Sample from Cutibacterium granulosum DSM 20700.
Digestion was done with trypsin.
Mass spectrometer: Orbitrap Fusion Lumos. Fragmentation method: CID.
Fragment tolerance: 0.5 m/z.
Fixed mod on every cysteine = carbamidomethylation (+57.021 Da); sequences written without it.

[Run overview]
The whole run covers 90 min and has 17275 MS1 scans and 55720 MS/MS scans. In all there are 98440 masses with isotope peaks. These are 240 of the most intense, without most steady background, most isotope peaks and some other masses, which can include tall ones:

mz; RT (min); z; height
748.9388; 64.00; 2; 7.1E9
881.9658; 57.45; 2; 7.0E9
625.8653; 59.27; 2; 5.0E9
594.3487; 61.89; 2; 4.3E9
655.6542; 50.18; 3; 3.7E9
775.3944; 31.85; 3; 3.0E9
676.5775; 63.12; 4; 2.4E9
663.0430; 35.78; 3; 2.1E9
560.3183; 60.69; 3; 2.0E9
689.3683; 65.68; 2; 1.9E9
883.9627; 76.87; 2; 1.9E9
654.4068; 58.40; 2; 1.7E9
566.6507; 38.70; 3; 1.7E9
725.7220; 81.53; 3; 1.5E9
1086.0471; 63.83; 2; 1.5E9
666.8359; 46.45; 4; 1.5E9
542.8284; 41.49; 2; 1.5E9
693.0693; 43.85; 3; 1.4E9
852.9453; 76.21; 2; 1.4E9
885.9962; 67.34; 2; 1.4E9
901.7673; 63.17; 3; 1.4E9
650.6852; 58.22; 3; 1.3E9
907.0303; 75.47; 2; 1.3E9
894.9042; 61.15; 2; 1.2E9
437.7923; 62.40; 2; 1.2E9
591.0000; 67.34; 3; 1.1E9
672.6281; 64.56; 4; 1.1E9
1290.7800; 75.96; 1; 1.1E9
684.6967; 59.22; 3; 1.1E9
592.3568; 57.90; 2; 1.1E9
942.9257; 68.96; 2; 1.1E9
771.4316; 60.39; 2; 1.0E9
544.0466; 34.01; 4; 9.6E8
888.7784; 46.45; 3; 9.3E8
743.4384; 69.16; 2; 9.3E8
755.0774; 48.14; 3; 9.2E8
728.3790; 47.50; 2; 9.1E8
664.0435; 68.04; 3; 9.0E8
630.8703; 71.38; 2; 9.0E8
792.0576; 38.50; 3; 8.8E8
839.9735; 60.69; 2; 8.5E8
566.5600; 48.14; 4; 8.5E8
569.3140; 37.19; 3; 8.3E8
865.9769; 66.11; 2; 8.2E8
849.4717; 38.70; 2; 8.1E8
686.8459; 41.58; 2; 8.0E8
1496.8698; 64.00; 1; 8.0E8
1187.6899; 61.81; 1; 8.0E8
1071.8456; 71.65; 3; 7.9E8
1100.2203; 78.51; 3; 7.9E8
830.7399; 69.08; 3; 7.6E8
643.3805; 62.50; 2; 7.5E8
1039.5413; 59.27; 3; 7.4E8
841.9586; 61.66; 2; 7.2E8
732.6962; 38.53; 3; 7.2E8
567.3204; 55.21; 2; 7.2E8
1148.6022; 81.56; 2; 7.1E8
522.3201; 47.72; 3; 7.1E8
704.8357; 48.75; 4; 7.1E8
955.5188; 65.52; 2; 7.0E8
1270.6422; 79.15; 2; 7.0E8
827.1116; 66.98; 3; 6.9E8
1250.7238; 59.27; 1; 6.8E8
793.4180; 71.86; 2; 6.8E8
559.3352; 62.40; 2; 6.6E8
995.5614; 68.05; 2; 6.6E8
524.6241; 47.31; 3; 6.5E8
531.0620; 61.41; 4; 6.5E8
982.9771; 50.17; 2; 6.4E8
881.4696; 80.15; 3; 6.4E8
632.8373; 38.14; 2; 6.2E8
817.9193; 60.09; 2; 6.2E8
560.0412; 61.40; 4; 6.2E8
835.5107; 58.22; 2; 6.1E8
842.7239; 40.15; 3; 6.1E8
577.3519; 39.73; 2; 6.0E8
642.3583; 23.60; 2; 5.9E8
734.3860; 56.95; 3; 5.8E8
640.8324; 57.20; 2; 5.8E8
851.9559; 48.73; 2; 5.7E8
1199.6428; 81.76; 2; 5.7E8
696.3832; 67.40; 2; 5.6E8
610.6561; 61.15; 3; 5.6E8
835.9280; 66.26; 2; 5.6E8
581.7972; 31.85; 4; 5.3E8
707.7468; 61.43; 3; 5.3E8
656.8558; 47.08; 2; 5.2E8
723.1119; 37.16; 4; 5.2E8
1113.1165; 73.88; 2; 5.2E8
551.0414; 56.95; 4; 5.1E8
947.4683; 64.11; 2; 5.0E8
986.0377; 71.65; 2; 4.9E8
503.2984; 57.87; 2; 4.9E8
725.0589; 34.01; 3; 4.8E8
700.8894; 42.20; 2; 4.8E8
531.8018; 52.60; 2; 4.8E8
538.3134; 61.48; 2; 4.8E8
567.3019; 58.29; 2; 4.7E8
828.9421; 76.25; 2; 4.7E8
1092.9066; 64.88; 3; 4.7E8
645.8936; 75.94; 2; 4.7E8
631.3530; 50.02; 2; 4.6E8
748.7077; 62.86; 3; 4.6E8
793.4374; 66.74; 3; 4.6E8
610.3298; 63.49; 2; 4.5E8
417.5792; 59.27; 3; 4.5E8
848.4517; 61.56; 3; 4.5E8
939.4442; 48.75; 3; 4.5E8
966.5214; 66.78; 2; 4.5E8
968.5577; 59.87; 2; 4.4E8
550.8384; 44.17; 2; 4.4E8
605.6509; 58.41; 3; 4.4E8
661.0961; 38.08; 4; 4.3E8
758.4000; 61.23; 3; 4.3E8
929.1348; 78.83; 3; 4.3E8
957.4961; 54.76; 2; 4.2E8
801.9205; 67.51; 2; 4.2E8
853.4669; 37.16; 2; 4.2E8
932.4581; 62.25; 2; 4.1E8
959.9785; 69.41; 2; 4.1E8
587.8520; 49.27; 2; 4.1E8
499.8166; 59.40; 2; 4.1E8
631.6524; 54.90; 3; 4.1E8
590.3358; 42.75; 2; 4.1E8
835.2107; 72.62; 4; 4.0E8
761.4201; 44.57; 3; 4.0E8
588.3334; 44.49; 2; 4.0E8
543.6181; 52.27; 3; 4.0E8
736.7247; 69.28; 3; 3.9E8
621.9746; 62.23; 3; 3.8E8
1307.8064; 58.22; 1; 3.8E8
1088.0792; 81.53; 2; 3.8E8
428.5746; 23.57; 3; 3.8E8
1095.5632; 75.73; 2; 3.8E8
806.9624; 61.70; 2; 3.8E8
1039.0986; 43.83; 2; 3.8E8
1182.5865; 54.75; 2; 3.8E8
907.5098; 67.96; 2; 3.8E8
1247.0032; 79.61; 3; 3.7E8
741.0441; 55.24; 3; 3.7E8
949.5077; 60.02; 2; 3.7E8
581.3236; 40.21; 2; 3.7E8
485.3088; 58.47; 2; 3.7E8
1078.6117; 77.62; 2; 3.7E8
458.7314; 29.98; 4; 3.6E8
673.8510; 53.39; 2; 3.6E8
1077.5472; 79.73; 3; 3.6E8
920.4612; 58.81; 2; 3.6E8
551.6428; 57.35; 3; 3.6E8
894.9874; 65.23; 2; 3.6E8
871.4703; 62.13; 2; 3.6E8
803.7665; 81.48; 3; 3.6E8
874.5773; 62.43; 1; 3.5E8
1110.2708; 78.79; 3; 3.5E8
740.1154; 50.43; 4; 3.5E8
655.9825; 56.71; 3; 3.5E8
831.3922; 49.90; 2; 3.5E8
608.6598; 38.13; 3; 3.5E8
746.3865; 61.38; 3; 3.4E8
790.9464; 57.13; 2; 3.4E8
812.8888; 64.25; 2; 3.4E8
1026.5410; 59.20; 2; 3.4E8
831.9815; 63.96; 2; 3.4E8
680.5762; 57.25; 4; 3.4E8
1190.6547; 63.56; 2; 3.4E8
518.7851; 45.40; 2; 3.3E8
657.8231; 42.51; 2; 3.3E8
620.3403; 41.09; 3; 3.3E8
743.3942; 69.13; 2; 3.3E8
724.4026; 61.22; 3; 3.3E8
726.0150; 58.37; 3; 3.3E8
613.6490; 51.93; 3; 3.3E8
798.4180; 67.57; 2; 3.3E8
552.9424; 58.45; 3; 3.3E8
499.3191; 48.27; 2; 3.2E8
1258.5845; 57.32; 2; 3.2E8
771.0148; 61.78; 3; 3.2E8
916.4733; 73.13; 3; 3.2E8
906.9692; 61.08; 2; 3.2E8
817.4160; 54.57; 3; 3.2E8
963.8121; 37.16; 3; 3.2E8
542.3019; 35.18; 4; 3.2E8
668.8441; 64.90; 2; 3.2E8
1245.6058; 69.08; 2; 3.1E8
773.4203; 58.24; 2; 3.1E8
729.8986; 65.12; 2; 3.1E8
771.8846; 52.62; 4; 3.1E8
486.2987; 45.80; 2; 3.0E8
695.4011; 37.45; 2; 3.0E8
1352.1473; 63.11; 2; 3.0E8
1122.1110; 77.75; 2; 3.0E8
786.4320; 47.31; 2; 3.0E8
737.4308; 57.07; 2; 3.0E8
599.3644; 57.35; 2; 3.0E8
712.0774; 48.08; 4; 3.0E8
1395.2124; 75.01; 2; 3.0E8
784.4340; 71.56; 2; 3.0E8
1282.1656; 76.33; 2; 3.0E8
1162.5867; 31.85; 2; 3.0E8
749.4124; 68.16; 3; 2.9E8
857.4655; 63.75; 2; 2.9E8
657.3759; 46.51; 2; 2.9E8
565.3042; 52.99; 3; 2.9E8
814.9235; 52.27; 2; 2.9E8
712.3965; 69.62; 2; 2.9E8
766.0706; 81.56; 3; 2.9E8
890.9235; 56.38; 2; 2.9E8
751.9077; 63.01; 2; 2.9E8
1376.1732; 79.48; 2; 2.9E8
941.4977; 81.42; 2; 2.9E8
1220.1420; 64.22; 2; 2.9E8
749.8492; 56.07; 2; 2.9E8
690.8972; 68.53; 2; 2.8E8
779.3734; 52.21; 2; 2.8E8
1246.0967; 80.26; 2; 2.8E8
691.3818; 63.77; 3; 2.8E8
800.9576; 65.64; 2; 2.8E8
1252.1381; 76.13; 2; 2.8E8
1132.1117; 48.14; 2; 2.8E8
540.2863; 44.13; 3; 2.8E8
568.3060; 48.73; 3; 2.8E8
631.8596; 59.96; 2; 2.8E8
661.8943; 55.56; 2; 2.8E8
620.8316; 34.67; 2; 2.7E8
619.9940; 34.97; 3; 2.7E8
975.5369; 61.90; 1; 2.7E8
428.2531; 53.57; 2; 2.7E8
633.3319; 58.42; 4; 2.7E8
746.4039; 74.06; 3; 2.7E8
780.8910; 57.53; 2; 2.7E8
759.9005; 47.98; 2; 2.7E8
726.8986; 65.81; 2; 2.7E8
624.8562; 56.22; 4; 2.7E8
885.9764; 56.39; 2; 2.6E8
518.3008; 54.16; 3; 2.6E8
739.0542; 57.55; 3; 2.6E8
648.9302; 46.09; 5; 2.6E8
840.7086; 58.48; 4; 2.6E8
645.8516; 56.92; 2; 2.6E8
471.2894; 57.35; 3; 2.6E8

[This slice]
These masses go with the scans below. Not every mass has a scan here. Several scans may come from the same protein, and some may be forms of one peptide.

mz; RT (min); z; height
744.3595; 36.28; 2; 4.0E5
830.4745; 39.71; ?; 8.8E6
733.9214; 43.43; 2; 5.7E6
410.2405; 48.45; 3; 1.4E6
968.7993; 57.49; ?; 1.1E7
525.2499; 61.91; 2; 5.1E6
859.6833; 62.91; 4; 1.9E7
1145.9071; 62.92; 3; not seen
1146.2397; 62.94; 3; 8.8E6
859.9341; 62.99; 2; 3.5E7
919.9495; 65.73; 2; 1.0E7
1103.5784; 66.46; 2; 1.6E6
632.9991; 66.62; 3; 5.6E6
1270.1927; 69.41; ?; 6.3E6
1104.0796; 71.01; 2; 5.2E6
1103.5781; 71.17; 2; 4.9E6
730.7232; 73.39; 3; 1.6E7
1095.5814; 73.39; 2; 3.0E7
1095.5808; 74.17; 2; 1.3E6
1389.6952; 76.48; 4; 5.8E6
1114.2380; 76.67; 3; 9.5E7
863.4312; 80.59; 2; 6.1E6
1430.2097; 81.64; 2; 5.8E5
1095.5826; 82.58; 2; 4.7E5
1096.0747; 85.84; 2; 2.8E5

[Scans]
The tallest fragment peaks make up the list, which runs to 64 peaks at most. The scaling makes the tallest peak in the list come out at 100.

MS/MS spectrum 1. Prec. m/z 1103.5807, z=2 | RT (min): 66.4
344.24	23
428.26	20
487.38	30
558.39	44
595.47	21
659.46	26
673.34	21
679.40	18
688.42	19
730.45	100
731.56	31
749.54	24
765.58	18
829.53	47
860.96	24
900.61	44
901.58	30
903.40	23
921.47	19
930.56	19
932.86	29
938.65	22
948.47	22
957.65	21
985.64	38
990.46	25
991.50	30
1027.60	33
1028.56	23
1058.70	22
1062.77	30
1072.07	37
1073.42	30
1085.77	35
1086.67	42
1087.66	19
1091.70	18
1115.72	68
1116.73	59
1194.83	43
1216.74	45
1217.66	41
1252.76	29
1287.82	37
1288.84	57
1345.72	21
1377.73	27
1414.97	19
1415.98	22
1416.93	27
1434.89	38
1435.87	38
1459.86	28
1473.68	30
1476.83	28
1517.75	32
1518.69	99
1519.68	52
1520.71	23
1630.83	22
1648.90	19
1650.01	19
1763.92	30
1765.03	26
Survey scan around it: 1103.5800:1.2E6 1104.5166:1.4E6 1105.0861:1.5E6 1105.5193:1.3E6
Marked peaks: y7 (730.45), y12 (1115.72), y12 isotope (1116.73), y8 (829.53), y13 (1216.74), y5 or b5 (558.39), y9 (900.61), y13 isotope (1217.66), y15 isotope (1435.87), y15 (1434.89), y14 (1287.82), y7 isotope (731.56), y4 (487.38), y9 isotope (901.58), y18 (1763.92), b10-H2O (1073.42), b15 (1476.83), b14 (1377.73), y6 (659.46), y18 isotope (1765.03), b9 (990.46), b3 (344.24), y11 (1058.70), b17-H2O (1630.83), b6 (673.34), y17 or b17 (1648.90), b10 (1091.70)
What it could be:
1. VMIVDDVM(ox)ATGGTAVATANLLK: near certain, 98%
From: Adenine phosphoribosyltransferase (apt, U1GMX8)

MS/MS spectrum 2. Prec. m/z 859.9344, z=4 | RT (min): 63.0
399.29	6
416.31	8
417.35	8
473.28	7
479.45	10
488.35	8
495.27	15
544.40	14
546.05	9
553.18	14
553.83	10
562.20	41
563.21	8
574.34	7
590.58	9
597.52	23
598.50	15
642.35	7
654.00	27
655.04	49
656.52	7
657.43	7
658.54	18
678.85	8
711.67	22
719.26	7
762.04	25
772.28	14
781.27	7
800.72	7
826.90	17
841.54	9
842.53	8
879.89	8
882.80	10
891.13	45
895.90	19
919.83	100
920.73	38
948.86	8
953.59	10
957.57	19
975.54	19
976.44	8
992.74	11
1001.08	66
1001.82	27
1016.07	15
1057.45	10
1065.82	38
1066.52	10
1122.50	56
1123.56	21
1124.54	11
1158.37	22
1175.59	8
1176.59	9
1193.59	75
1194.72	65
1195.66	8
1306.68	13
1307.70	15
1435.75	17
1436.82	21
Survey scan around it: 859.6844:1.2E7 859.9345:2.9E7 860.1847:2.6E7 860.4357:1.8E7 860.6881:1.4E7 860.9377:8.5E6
Marked peaks: y17^2+ (919.83), b11 (1193.59), y18^2+ (1001.08), b11 isotope (1194.72), b10 or y20^2+ (1122.50), y12^2+ (655.04), y16^2+ (891.13), y19^2+ (1065.82), b12^2+ (654.00), y14^2+ (762.04), b11^2+ (597.52), y13^2+ (711.67), b9 (975.54), b17^2+ or b9-H2O (957.57), b6 (658.54), y15^2+ (826.90), b13 (1435.75), b5 (495.27), y5 (544.40), y21^3+ (772.28), b12 (1306.68), y9-H2O (953.59), b11-NH3 (1176.59), b9 isotope (976.44), b11-H2O (1175.59), y4 (416.31), y6 (657.43), y4-NH3 (399.29)
What it could be:
1. LPGQVYSETFALEYGEETLTVHQDAIKPGSR as its M+1 isotope: near certain, 98%
From: Adenine phosphoribosyltransferase (apt, U1GMX8)

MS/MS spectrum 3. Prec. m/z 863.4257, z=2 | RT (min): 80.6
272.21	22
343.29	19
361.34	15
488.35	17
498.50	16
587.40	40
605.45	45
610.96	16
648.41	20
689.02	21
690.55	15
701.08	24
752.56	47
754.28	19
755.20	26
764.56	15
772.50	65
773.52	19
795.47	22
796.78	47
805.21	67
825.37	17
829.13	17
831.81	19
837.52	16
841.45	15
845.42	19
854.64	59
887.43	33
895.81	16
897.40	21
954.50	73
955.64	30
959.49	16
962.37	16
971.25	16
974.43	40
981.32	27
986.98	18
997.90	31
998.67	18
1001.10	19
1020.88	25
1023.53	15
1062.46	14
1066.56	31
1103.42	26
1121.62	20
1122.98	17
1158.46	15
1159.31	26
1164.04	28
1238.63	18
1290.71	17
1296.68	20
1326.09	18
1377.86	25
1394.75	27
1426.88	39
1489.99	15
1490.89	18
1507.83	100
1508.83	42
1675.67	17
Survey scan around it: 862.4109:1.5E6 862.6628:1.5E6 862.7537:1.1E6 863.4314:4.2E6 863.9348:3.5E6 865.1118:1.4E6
Marked peaks: b15 (1507.83), y9 (954.50), b8 (772.50), precursor-H2O^2+ (854.64), y7 (752.56), y6 (605.45), b15 isotope (1508.83), b10 (974.43), y6-H2O (587.40), y14 (1426.88), b9 (887.43), y9 isotope (955.64), b14 (1394.75), a3 (272.21), b11 (1121.62), b8 isotope (773.52), b15-NH3 (1490.89), b5-NH3 (498.50)
What it could be:
1. DALTNSGIDSFSSVLTV: very likely, 90%
From: Adenine phosphoribosyltransferase (apt, U1GMX8)

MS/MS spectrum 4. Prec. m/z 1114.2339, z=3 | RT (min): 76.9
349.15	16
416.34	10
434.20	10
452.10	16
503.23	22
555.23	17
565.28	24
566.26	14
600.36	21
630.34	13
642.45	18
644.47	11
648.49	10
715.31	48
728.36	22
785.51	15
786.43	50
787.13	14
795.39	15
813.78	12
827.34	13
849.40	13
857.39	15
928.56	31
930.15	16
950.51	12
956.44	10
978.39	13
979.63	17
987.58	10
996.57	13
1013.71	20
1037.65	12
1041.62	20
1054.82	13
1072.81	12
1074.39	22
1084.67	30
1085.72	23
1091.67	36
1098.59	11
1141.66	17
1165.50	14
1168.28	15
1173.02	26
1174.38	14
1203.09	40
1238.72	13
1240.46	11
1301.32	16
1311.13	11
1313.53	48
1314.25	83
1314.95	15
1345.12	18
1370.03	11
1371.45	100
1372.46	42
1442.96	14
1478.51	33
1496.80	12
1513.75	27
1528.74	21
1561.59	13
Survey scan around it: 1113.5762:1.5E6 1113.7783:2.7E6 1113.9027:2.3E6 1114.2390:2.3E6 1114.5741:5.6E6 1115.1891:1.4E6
Marked peaks: no assignments
What it could be: none found

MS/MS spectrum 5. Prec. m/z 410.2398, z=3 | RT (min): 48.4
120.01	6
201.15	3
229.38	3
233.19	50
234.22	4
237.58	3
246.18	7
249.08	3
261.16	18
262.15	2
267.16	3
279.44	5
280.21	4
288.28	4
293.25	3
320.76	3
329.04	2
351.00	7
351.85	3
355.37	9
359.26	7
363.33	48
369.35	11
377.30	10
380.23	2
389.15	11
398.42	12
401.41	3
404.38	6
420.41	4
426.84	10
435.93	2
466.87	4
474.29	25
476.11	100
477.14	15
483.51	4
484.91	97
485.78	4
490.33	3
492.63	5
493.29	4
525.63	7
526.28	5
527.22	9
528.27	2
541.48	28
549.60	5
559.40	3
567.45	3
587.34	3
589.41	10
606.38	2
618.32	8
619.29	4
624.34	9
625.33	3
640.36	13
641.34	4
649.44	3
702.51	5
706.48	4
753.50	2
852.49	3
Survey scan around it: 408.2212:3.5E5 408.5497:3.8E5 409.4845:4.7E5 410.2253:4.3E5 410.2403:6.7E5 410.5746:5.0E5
Marked peaks: y4 (476.11), y8^2+ (484.91), a2 (233.19), y9^2+ (541.48), b2 (261.16), y4 isotope (477.14), b5 (640.36), y3 (389.15), y5 (589.41), b6^2+ (377.30), b4 (527.22), y6 (702.51), y7^2+ (420.41), b5 isotope (641.34), y2 (288.28), b5^2+ (320.76), b4 isotope (528.27), b6 (753.50)
What it could be:
1. FIEHLISTLR: near certain, 99%
From: Nucleoside hydrolase (L860_11245, A0A9X5LTA5)

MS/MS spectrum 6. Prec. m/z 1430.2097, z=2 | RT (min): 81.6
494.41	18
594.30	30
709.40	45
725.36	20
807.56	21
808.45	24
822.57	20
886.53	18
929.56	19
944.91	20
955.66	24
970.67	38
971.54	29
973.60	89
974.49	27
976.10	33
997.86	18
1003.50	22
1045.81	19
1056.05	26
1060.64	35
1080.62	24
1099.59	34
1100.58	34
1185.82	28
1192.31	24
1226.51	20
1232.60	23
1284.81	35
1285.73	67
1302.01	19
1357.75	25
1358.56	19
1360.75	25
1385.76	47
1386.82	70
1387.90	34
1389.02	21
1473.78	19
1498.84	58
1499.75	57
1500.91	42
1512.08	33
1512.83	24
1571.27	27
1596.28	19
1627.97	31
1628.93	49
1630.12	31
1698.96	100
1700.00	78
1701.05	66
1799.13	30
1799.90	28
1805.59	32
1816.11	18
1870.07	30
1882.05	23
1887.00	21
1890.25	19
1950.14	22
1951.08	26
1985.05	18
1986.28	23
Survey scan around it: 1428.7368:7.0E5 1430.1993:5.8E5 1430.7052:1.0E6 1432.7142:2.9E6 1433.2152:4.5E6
Marked peaks: y15 (1700.00), y12 (1386.82), y11 (1285.73), y15 isotope (1701.05), y14 (1628.93), y8 (970.67), b9 (1060.64), y9 (1099.59), y12 isotope (1387.90), y14 isotope (1630.12), y16 (1799.13), y17 (1870.07), y7 (807.56), b6-H2O (725.36), y4 (494.41), y18 (1985.05)
What it could be:
1. WVTNEIMDAVAELTGQ(deam)EYVDVFATR as its M+1 isotope: toss-up, 45%
2. WVTNEIMDAVAELTGQEYVDVFATR as its M+2 isotope: long shot, 35%
3. WVTN(deam)EIMDAVAELTGQEYVDVFATR as its M+1 isotope: long shot, 10%
Deamidation and a 13C precursor both add about 1 Da.
From: Acyltransferase (H641_06408, U1GDB1)

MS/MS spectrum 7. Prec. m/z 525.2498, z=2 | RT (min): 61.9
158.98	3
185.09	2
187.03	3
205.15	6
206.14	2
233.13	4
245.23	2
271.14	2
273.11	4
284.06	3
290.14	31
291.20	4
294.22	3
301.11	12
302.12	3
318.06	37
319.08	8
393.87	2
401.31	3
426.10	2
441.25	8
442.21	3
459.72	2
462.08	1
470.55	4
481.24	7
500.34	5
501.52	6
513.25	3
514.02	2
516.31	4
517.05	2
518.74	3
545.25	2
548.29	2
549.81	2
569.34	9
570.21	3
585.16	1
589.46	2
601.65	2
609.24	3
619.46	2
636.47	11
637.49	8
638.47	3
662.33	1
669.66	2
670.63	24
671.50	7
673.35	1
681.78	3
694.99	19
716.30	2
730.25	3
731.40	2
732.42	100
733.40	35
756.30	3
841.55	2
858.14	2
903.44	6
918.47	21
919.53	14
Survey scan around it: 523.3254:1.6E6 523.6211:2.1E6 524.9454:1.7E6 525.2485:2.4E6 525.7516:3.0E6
Marked peaks: y5 (732.42), b2 (318.06), y5 isotope (733.40), a2 (290.14), y6 (918.47), y6 isotope (919.53), b2-NH3 (301.11), y4 (569.34), y3 (441.25), b3 (481.24), b6 (903.44), precursor-H2O^2+ (516.31), y4 isotope (570.21), y2 (294.22), b5 (756.30), b4 (609.24), y3 isotope (442.21), y6^2+ (459.72)
What it could be:
1. MWYQFFK: near certain, 99%
From: Acyltransferase (H641_06408, U1GDB1)

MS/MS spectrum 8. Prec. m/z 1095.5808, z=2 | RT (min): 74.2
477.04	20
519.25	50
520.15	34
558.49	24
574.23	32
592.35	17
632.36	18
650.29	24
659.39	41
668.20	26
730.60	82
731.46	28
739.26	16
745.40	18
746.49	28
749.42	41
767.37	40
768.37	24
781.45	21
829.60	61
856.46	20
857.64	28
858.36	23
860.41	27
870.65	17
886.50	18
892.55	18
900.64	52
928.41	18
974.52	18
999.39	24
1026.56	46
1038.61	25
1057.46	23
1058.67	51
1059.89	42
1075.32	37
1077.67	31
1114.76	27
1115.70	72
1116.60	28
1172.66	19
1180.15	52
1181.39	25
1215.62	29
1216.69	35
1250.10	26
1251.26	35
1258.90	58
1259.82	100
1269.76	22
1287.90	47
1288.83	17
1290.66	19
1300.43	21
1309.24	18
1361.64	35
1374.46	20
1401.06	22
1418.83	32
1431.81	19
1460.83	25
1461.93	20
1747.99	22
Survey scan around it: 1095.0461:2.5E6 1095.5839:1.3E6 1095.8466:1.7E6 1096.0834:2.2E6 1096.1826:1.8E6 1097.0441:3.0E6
Compared with scan 1, the neutral mass is about 16.00 Da lighter. Shared peaks include scan 1's y6, y7, y8, y9, y11, y12, y13 and y14. Shifted by that mass: that scan's b9 to 974.52, b10 to 1075.32, b14 to 1361.64, b15 to 1460.83, y15 to 1418.83.
Marked peaks: y7 (730.60), y12 (1115.70), y8 (829.60), y9 (900.64), y11 (1058.67), y14 (1287.90), y6 (659.39), b10 (1075.32), y13 (1216.69), b14 (1361.64), y15 (1418.83), y12 isotope (1116.60), y7 isotope (731.46), b15 (1460.83), y5 or b5 (558.49), b10-H2O (1057.46), y14-H2O (1269.76), y18 (1747.99), b15 isotope (1461.93), b13 (1290.66), b9 (974.52), y14 isotope (1288.83)
What it could be:
1. VMIVDDVMATGGTAVATANLLK: near certain, 99%
From: Adenine phosphoribosyltransferase (apt, U1GMX8)

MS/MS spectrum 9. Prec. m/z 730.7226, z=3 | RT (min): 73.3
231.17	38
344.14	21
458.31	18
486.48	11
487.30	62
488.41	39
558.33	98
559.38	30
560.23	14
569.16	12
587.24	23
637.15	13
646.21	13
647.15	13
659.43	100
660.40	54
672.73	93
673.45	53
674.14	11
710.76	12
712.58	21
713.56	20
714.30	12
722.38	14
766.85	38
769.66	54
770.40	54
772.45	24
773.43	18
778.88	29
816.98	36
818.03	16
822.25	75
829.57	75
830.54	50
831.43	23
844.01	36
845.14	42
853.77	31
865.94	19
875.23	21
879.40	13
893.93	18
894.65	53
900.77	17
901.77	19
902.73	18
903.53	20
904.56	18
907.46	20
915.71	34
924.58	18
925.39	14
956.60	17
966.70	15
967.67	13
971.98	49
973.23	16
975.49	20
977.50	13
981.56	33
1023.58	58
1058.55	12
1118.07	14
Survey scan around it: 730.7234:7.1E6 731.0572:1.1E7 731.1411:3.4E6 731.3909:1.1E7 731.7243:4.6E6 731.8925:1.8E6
Against scan 1, this peptide measures about 16.00 Da lighter. Shared peaks include that scan's b3, b6, y4, y6 and y8.
Marked peaks: y6 (659.43), y8 (829.57), y4 (487.30), y6 isotope (660.40), b6 (673.45), y8 isotope (830.54), b16^2+ (766.85), b2 (231.17), y17^2+ or b17^2+ (816.98), b7 (772.45), b3 (344.14), b8 (903.53), y11 or b10-NH3 (1058.55)
What it could be:
1. VMIVDDVMATGGTAVATANLLK: near certain, 99%
From: Adenine phosphoribosyltransferase (apt, U1GMX8)

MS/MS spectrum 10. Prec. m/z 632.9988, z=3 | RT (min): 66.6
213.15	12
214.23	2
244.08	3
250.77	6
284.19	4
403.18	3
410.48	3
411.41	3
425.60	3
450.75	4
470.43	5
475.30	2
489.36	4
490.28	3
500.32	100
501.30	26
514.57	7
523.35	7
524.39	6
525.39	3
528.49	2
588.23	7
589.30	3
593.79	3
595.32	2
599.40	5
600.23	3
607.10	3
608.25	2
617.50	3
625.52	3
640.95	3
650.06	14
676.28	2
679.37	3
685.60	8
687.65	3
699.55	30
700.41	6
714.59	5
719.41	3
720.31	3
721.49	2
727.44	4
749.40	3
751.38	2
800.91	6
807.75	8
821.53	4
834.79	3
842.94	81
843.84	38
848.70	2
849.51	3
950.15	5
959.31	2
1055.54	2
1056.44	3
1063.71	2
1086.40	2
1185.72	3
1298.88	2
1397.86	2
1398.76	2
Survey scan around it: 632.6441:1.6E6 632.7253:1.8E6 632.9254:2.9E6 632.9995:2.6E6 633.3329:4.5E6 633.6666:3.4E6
Marked peaks: y4 (500.32), y14^2+ (842.94), b12^2+ (699.55), y4 isotope (501.30), b11^2+ (650.06), b2 (213.15), y13^2+ (807.75), y4^2+ (250.77), y12^2+ (714.59), y6 (727.44), b3 (284.19), y3 (403.18), b5 (617.50), b9^2+ (528.49), b12 isotope (1398.76), b9 (1055.54), b12 (1397.86)
What it could be:
1. IVAWFMHAVDQVPLDR: near certain, 99%
From: Acyltransferase (H641_06408, U1GDB1)

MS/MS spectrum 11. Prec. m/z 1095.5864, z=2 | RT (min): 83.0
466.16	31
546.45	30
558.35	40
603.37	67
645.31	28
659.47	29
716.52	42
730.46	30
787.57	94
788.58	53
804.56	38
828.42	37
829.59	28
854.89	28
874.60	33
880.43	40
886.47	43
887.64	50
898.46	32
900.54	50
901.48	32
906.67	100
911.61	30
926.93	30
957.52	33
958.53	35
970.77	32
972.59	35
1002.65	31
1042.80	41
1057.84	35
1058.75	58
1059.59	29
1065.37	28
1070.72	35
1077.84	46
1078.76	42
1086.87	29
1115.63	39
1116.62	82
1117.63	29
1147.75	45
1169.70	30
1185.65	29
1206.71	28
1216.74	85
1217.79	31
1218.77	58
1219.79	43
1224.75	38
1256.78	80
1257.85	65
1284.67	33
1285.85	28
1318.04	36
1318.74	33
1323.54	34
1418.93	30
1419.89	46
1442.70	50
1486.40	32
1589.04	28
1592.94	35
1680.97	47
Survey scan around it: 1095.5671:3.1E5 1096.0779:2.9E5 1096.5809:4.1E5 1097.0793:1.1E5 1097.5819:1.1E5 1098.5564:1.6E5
Same precursor as scan 8, but 9 min later. Recurring here: that scan's y6, y7, y9, y11, y12, y13 and y15.
Marked peaks: y13 (1216.74), y11 (1058.75), b15-H2O (1442.70), y9 (900.54), y5 or b5 (558.35), y12 (1115.63), y18^2+ (874.60), y9 isotope (901.48), y13 isotope (1217.79), y15 (1418.93), y7 (730.46), y11 isotope (1059.59), precursor-H2O^2+ (1086.87), y6 (659.47), a6 (645.31)
What it could be:
1. VMIVDDVMATGGTAVATANLLK: very likely, 90%
From: Adenine phosphoribosyltransferase (apt, U1GMX8)

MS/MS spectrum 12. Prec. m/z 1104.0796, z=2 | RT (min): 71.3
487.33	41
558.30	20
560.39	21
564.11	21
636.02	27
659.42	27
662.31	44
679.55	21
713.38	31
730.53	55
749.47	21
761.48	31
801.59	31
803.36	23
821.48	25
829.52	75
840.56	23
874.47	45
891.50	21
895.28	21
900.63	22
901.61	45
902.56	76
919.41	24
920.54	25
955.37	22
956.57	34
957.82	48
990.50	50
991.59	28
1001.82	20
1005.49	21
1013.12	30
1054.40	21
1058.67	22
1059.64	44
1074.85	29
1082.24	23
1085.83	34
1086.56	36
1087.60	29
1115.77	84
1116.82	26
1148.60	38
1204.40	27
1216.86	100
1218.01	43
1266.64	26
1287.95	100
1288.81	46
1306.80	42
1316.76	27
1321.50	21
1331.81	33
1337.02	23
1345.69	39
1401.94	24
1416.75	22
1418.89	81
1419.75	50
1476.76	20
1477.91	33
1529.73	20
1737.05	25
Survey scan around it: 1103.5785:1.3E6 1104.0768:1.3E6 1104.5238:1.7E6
Marked peaks: y13 (1216.86), y14 (1287.95), y12 (1115.77), y15 (1418.89), y8 (829.52), y7 (730.53), b9 (990.50), y15 isotope (1419.75), y14 isotope (1288.81), y18^2+ (874.47), b8-H2O (901.61), y13 isotope (1218.01), b13 (1306.80), y4 (487.33), b11 (1148.60), b9 isotope (991.59), y6 (659.42), y12 isotope (1116.82), b8 (919.41), y9 (900.63), y11 (1058.67), y21^2+ (1054.40), a8 (891.50), y5 or y12^2+ (558.30), b16-H2O (1529.73), y10 (1001.82), b15 (1476.76)
What it could be:
1. VM(ox)IVDDVMATGGTAVATANLLK as its M+1 isotope: very likely, 95%
From: Adenine phosphoribosyltransferase (apt, U1GMX8)

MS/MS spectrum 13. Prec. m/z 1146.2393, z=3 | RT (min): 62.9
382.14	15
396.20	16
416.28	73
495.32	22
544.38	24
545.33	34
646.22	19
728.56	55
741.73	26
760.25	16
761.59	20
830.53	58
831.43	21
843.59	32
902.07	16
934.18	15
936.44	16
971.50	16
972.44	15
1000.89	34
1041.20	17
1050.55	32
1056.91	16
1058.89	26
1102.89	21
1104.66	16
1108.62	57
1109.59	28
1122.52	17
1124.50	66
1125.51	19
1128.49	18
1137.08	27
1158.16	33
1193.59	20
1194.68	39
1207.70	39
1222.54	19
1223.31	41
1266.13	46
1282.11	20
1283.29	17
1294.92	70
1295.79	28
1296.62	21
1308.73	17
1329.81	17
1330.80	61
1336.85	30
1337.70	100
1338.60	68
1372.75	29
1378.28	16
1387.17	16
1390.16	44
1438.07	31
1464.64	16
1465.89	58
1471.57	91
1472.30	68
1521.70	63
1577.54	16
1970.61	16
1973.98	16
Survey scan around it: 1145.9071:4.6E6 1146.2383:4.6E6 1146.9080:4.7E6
Marked peaks: no assignments
What it could be: unidentified

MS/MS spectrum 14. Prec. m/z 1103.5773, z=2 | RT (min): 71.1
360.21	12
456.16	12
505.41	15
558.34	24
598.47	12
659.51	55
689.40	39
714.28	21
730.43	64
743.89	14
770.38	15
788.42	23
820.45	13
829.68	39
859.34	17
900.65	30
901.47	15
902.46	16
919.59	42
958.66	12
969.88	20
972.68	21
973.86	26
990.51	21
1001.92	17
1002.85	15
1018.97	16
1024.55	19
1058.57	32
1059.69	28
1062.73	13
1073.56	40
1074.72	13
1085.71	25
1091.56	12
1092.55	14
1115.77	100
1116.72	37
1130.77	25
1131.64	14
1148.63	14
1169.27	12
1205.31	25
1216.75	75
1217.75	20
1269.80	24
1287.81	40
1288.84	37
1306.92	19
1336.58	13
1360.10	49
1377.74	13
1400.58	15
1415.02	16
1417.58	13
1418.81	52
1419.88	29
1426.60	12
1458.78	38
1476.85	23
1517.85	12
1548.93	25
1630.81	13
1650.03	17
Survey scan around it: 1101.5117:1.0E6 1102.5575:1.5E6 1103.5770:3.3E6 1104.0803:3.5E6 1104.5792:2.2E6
The same precursor as scan 1, but 5 min later. A modification may sit on another residue here, which would move the fragments between the two sites. Shared peaks include scan 1's y6, y7, y8, y9, y11, y12, y13 and y14.
Marked peaks: y12 (1115.77), y13 (1216.75), y7 (730.43), y6 (659.51), y15 (1418.81), b8 (919.59), b10-H2O (1073.56), y14 (1287.81), b6 (689.40), y8 (829.68), b15-H2O (1458.78), y14 isotope (1288.84), y12 isotope (1116.72), y11 (1058.57), y9 (900.65), y15 isotope (1419.88), y5 (558.34), y14-H2O (1269.80), b15 (1476.85), b7 (788.42), b9-H2O (972.68), b9 (990.51), y13 isotope (1217.75), b7-H2O (770.38), b11 (1148.63), b10-H2O isotope (1074.72), b14 (1377.74), b17-H2O (1630.81), b10 (1091.56), y16 (1517.85), b3 (360.21)
What it could be:
1. VM(ox)IVDDVMATGGTAVATANLLK: near certain, 99%
From: Adenine phosphoribosyltransferase (apt, U1GMX8)

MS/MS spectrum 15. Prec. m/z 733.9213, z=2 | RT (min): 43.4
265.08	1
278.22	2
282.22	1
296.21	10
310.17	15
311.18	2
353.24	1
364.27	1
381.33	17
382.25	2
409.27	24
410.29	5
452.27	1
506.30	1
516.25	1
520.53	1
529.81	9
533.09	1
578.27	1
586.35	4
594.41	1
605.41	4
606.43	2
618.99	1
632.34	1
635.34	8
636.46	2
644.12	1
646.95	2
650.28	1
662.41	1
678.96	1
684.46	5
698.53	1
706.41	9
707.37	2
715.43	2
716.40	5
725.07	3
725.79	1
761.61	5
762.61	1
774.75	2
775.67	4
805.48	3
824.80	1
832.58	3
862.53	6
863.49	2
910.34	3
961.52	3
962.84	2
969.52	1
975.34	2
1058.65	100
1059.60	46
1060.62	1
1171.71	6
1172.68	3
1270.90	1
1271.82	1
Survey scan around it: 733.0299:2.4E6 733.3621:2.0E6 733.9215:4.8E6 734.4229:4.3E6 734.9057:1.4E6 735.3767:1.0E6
Marked peaks: y11 (1058.65), y11 isotope (1059.60), b4 (409.27), a4 (381.33), b3 (296.21), y7 (706.41), y11^2+ (529.81), y6 (635.34), y9 (862.53), y12 (1171.71), b4 isotope (410.29), y14^2+ (684.46), b8 (761.61), y12^2+ (586.35), b6 (605.41), y10 (961.52), y12 isotope (1172.68), b9 (832.58), y8 (805.48), precursor-H2O^2+ (725.07), y7 isotope (707.37), y9 isotope (863.49), y6 isotope (636.46), b3-H2O (278.22), b6 isotope (606.43), b8 isotope (762.61)
What it could be:
1. VPVIPVGVAGSQTSR: near certain, 99%
From: Acyltransferase (H641_06408, U1GDB1)

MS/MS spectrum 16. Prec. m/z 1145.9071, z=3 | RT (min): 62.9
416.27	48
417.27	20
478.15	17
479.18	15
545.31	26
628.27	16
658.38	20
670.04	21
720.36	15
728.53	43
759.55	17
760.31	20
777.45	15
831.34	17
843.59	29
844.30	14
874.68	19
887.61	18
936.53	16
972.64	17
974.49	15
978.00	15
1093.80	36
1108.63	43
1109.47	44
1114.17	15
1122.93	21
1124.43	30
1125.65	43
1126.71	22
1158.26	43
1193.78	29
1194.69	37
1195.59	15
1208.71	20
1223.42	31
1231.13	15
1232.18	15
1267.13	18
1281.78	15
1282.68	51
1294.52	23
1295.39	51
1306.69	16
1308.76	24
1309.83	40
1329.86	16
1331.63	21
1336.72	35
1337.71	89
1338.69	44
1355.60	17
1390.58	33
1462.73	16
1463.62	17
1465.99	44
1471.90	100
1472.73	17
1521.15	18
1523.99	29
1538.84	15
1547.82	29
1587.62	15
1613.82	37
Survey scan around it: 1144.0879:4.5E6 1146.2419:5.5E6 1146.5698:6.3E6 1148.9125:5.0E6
Marked peaks: y4 (416.27), y7 (728.53), y10 (1108.63), b25^2+ (1390.58), y8 (843.59), b11 (1193.78), y12 (1308.76), b6 (658.38), y27^2+ (1521.15), b12 (1306.69), y23^2+ (1281.78), y22^2+ (1231.13)
What it could be:
1. LPGQVYSETFALEYGEETLTVHQDAIKPGSR: very likely, 90%
From: Adenine phosphoribosyltransferase (apt, U1GMX8)

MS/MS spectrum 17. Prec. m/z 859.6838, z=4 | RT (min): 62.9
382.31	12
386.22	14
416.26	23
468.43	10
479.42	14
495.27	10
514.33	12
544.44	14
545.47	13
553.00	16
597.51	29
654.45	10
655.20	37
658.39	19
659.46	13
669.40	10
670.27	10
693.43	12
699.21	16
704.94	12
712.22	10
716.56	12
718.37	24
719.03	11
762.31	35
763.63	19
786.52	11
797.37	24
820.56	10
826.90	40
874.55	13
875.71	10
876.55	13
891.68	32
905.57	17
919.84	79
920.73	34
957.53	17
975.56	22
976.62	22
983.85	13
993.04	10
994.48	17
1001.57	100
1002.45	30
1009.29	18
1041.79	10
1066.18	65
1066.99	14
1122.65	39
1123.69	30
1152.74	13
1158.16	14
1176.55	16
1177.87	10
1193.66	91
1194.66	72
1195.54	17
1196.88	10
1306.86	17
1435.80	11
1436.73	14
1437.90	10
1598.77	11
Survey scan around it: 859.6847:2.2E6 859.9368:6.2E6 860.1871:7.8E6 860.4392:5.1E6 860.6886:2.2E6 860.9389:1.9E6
Same neutral mass as scan 16, in a different charge state and at about the same time. Recurring here: scan 16's b6, b11, b12 and y4.
Marked peaks: b11 (1193.66), y17^2+ (919.84), b11 isotope (1194.66), y15^2+ (826.90), b10 (1122.65), y12^2+ (655.20), y14^2+ (762.31), b10 isotope (1123.69), y4 (416.26), b9 (975.56), b6 (658.39), b12 (1306.86), b17^2+ or b9-H2O (957.53), y5 (544.44), b8 (874.55), b14 (1598.77), b13 (1435.80), b5 (495.27), b8 isotope (875.71)
What it could be:
1. LPGQVYSETFALEYGEETLTVHQDAIKPGSR: very likely, 90%
From: Adenine phosphoribosyltransferase (apt, U1GMX8)

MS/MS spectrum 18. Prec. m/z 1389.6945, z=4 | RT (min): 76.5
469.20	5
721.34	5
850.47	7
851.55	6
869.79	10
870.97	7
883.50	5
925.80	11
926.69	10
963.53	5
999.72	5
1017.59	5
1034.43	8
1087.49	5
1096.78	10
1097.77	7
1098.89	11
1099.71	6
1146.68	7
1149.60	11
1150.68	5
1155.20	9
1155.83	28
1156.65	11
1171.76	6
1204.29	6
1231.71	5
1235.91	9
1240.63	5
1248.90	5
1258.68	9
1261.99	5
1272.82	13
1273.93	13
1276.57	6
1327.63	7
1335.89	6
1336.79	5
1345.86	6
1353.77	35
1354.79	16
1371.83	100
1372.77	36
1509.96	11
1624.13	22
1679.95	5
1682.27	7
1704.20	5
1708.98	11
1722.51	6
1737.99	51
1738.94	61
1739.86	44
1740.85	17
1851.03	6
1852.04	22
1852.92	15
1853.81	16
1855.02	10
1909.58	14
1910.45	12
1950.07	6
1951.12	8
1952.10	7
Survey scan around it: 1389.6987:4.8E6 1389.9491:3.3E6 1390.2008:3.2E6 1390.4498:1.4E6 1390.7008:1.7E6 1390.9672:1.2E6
Marked peaks: no assignments
What it could be: no peptide assigned

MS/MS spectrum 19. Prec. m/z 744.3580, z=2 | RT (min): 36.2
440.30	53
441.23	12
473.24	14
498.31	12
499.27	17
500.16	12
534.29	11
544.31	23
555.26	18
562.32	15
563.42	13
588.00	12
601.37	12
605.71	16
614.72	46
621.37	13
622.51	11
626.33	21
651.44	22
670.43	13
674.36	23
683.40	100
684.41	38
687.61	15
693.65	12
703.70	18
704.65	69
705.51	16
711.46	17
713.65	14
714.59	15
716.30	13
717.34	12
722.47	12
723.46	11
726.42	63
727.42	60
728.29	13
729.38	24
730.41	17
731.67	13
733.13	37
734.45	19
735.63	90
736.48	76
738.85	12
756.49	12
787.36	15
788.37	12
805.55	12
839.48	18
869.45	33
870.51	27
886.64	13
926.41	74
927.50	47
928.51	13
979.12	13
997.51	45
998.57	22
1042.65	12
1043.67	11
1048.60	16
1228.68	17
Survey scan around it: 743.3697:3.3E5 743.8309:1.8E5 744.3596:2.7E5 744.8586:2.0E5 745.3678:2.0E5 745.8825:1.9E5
Marked peaks: y7 (683.40), precursor-H2O^2+ (735.63), y9 (926.41), y4 (440.30), y9 isotope (927.50), y12^2+ (614.72), y10 (997.51), y7 isotope (684.41), y8 (869.45), b5-H2O (544.31), y10 isotope (998.57), y6 (626.33), y5 (555.26), y10^2+ (499.27), b10 (1048.60), b5 (562.32), b7-H2O (787.36), b4-H2O (473.24), b6-H2O (601.37), y4 isotope (441.23), b7 (805.55), a5 (534.29)
What it could be:
1. FLTEAGWGADGAHR: near certain, 99%
From: Acetyltransferase (H641_08385, U1F904)

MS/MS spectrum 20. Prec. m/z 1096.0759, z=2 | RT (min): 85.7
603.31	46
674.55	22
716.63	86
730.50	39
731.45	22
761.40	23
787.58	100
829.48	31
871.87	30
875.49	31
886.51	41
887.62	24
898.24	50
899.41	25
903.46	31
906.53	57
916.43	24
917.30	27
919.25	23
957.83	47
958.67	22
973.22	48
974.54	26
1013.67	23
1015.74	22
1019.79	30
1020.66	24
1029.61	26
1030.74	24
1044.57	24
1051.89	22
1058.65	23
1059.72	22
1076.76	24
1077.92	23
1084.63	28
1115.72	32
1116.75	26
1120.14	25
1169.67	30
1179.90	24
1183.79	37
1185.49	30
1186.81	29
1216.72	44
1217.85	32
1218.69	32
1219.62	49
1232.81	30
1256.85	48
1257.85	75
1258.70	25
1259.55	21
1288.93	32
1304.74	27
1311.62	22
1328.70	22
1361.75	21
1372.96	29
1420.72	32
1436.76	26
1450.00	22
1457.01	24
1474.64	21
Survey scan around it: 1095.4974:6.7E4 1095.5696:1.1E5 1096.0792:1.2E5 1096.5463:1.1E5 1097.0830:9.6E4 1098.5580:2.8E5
Marked peaks: y13 (1216.72), y7 (730.50), y13 isotope (1217.85), y12 (1115.72), b8 (903.46), y8 (829.48), a8 (875.49), y12 isotope (1116.75), b9 (974.54), y11 (1058.65), y7 isotope (731.45), b14 (1361.75)
What it could be:
1. VMIVDDVMATGGTAVATANLLK as its M+1 isotope: long shot, 25%
2. VMIVDDVMATGGTAVATAN(deam)LLK: long shot, 10%
Deamidation and a 13C precursor both add about 1 Da.
From: Adenine phosphoribosyltransferase (apt, U1GMX8), if the peptide is right

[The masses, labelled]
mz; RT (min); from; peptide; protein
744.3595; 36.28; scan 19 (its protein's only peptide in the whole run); FLTEAGWGADGAHR; Acetyltransferase (U1F904) (rests on one peptide)
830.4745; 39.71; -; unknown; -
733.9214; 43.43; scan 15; VPVIPVGVAGSQTSR; Acyltransferase (U1GDB1)
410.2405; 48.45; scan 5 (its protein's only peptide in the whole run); FIEHLISTLR; Nucleoside hydrolase (A0A9X5LTA5) (rests on one peptide)
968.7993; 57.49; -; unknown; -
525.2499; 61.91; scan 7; MWYQFFK; Acyltransferase (U1GDB1)
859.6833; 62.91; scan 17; LPGQVYSETFALEYGEETLTVHQDAIKPGSR; apt
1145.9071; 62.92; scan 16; LPGQVYSETFALEYGEETLTVHQDAIKPGSR; apt
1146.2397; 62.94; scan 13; unknown; -
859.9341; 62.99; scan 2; LPGQVYSETFALEYGEETLTVHQDAIKPGSR as its M+1 isotope; apt
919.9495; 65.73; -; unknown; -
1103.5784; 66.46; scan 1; VMIVDDVM(ox)ATGGTAVATANLLK; apt
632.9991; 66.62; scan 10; IVAWFMHAVDQVPLDR; Acyltransferase (U1GDB1)
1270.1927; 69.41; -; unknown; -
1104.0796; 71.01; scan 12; VM(ox)IVDDVMATGGTAVATANLLK as its M+1 isotope; apt
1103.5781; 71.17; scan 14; VM(ox)IVDDVMATGGTAVATANLLK; apt
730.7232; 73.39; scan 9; VMIVDDVMATGGTAVATANLLK; apt
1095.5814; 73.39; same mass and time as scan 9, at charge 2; VMIVDDVMATGGTAVATANLLK; apt
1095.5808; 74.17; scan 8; VMIVDDVMATGGTAVATANLLK; apt
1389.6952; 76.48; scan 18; unknown; -
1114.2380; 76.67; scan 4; unknown; -
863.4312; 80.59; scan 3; DALTNSGIDSFSSVLTV; apt
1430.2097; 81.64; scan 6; WVTNEIMDAVAELTGQ(deam)EYVDVFATR as its M+1 isotope (uncertain); Acyltransferase (U1GDB1)
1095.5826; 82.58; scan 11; VMIVDDVMATGGTAVATANLLK; apt
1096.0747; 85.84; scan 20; VMIVDDVMATGGTAVATANLLK as its M+1 isotope (only a guess); apt, if the peptide is right

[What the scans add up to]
- Scans 1, 2, 3, 8, 9, 11, 12, 14, 16 and 17: 3 peptides of Adenine phosphoribosyltransferase (apt, U1GMX8). These scans cover residues 87-139 and 161-177 of its 177 residues. Scan 20 may belong here too.
- Scans 6, 7, 10 and 15: 4 peptides of Acyltransferase (H641_06408, U1GDB1). These scans cover residues 1-7, 77-92, 145-159 and 195-219 of its 283 residues.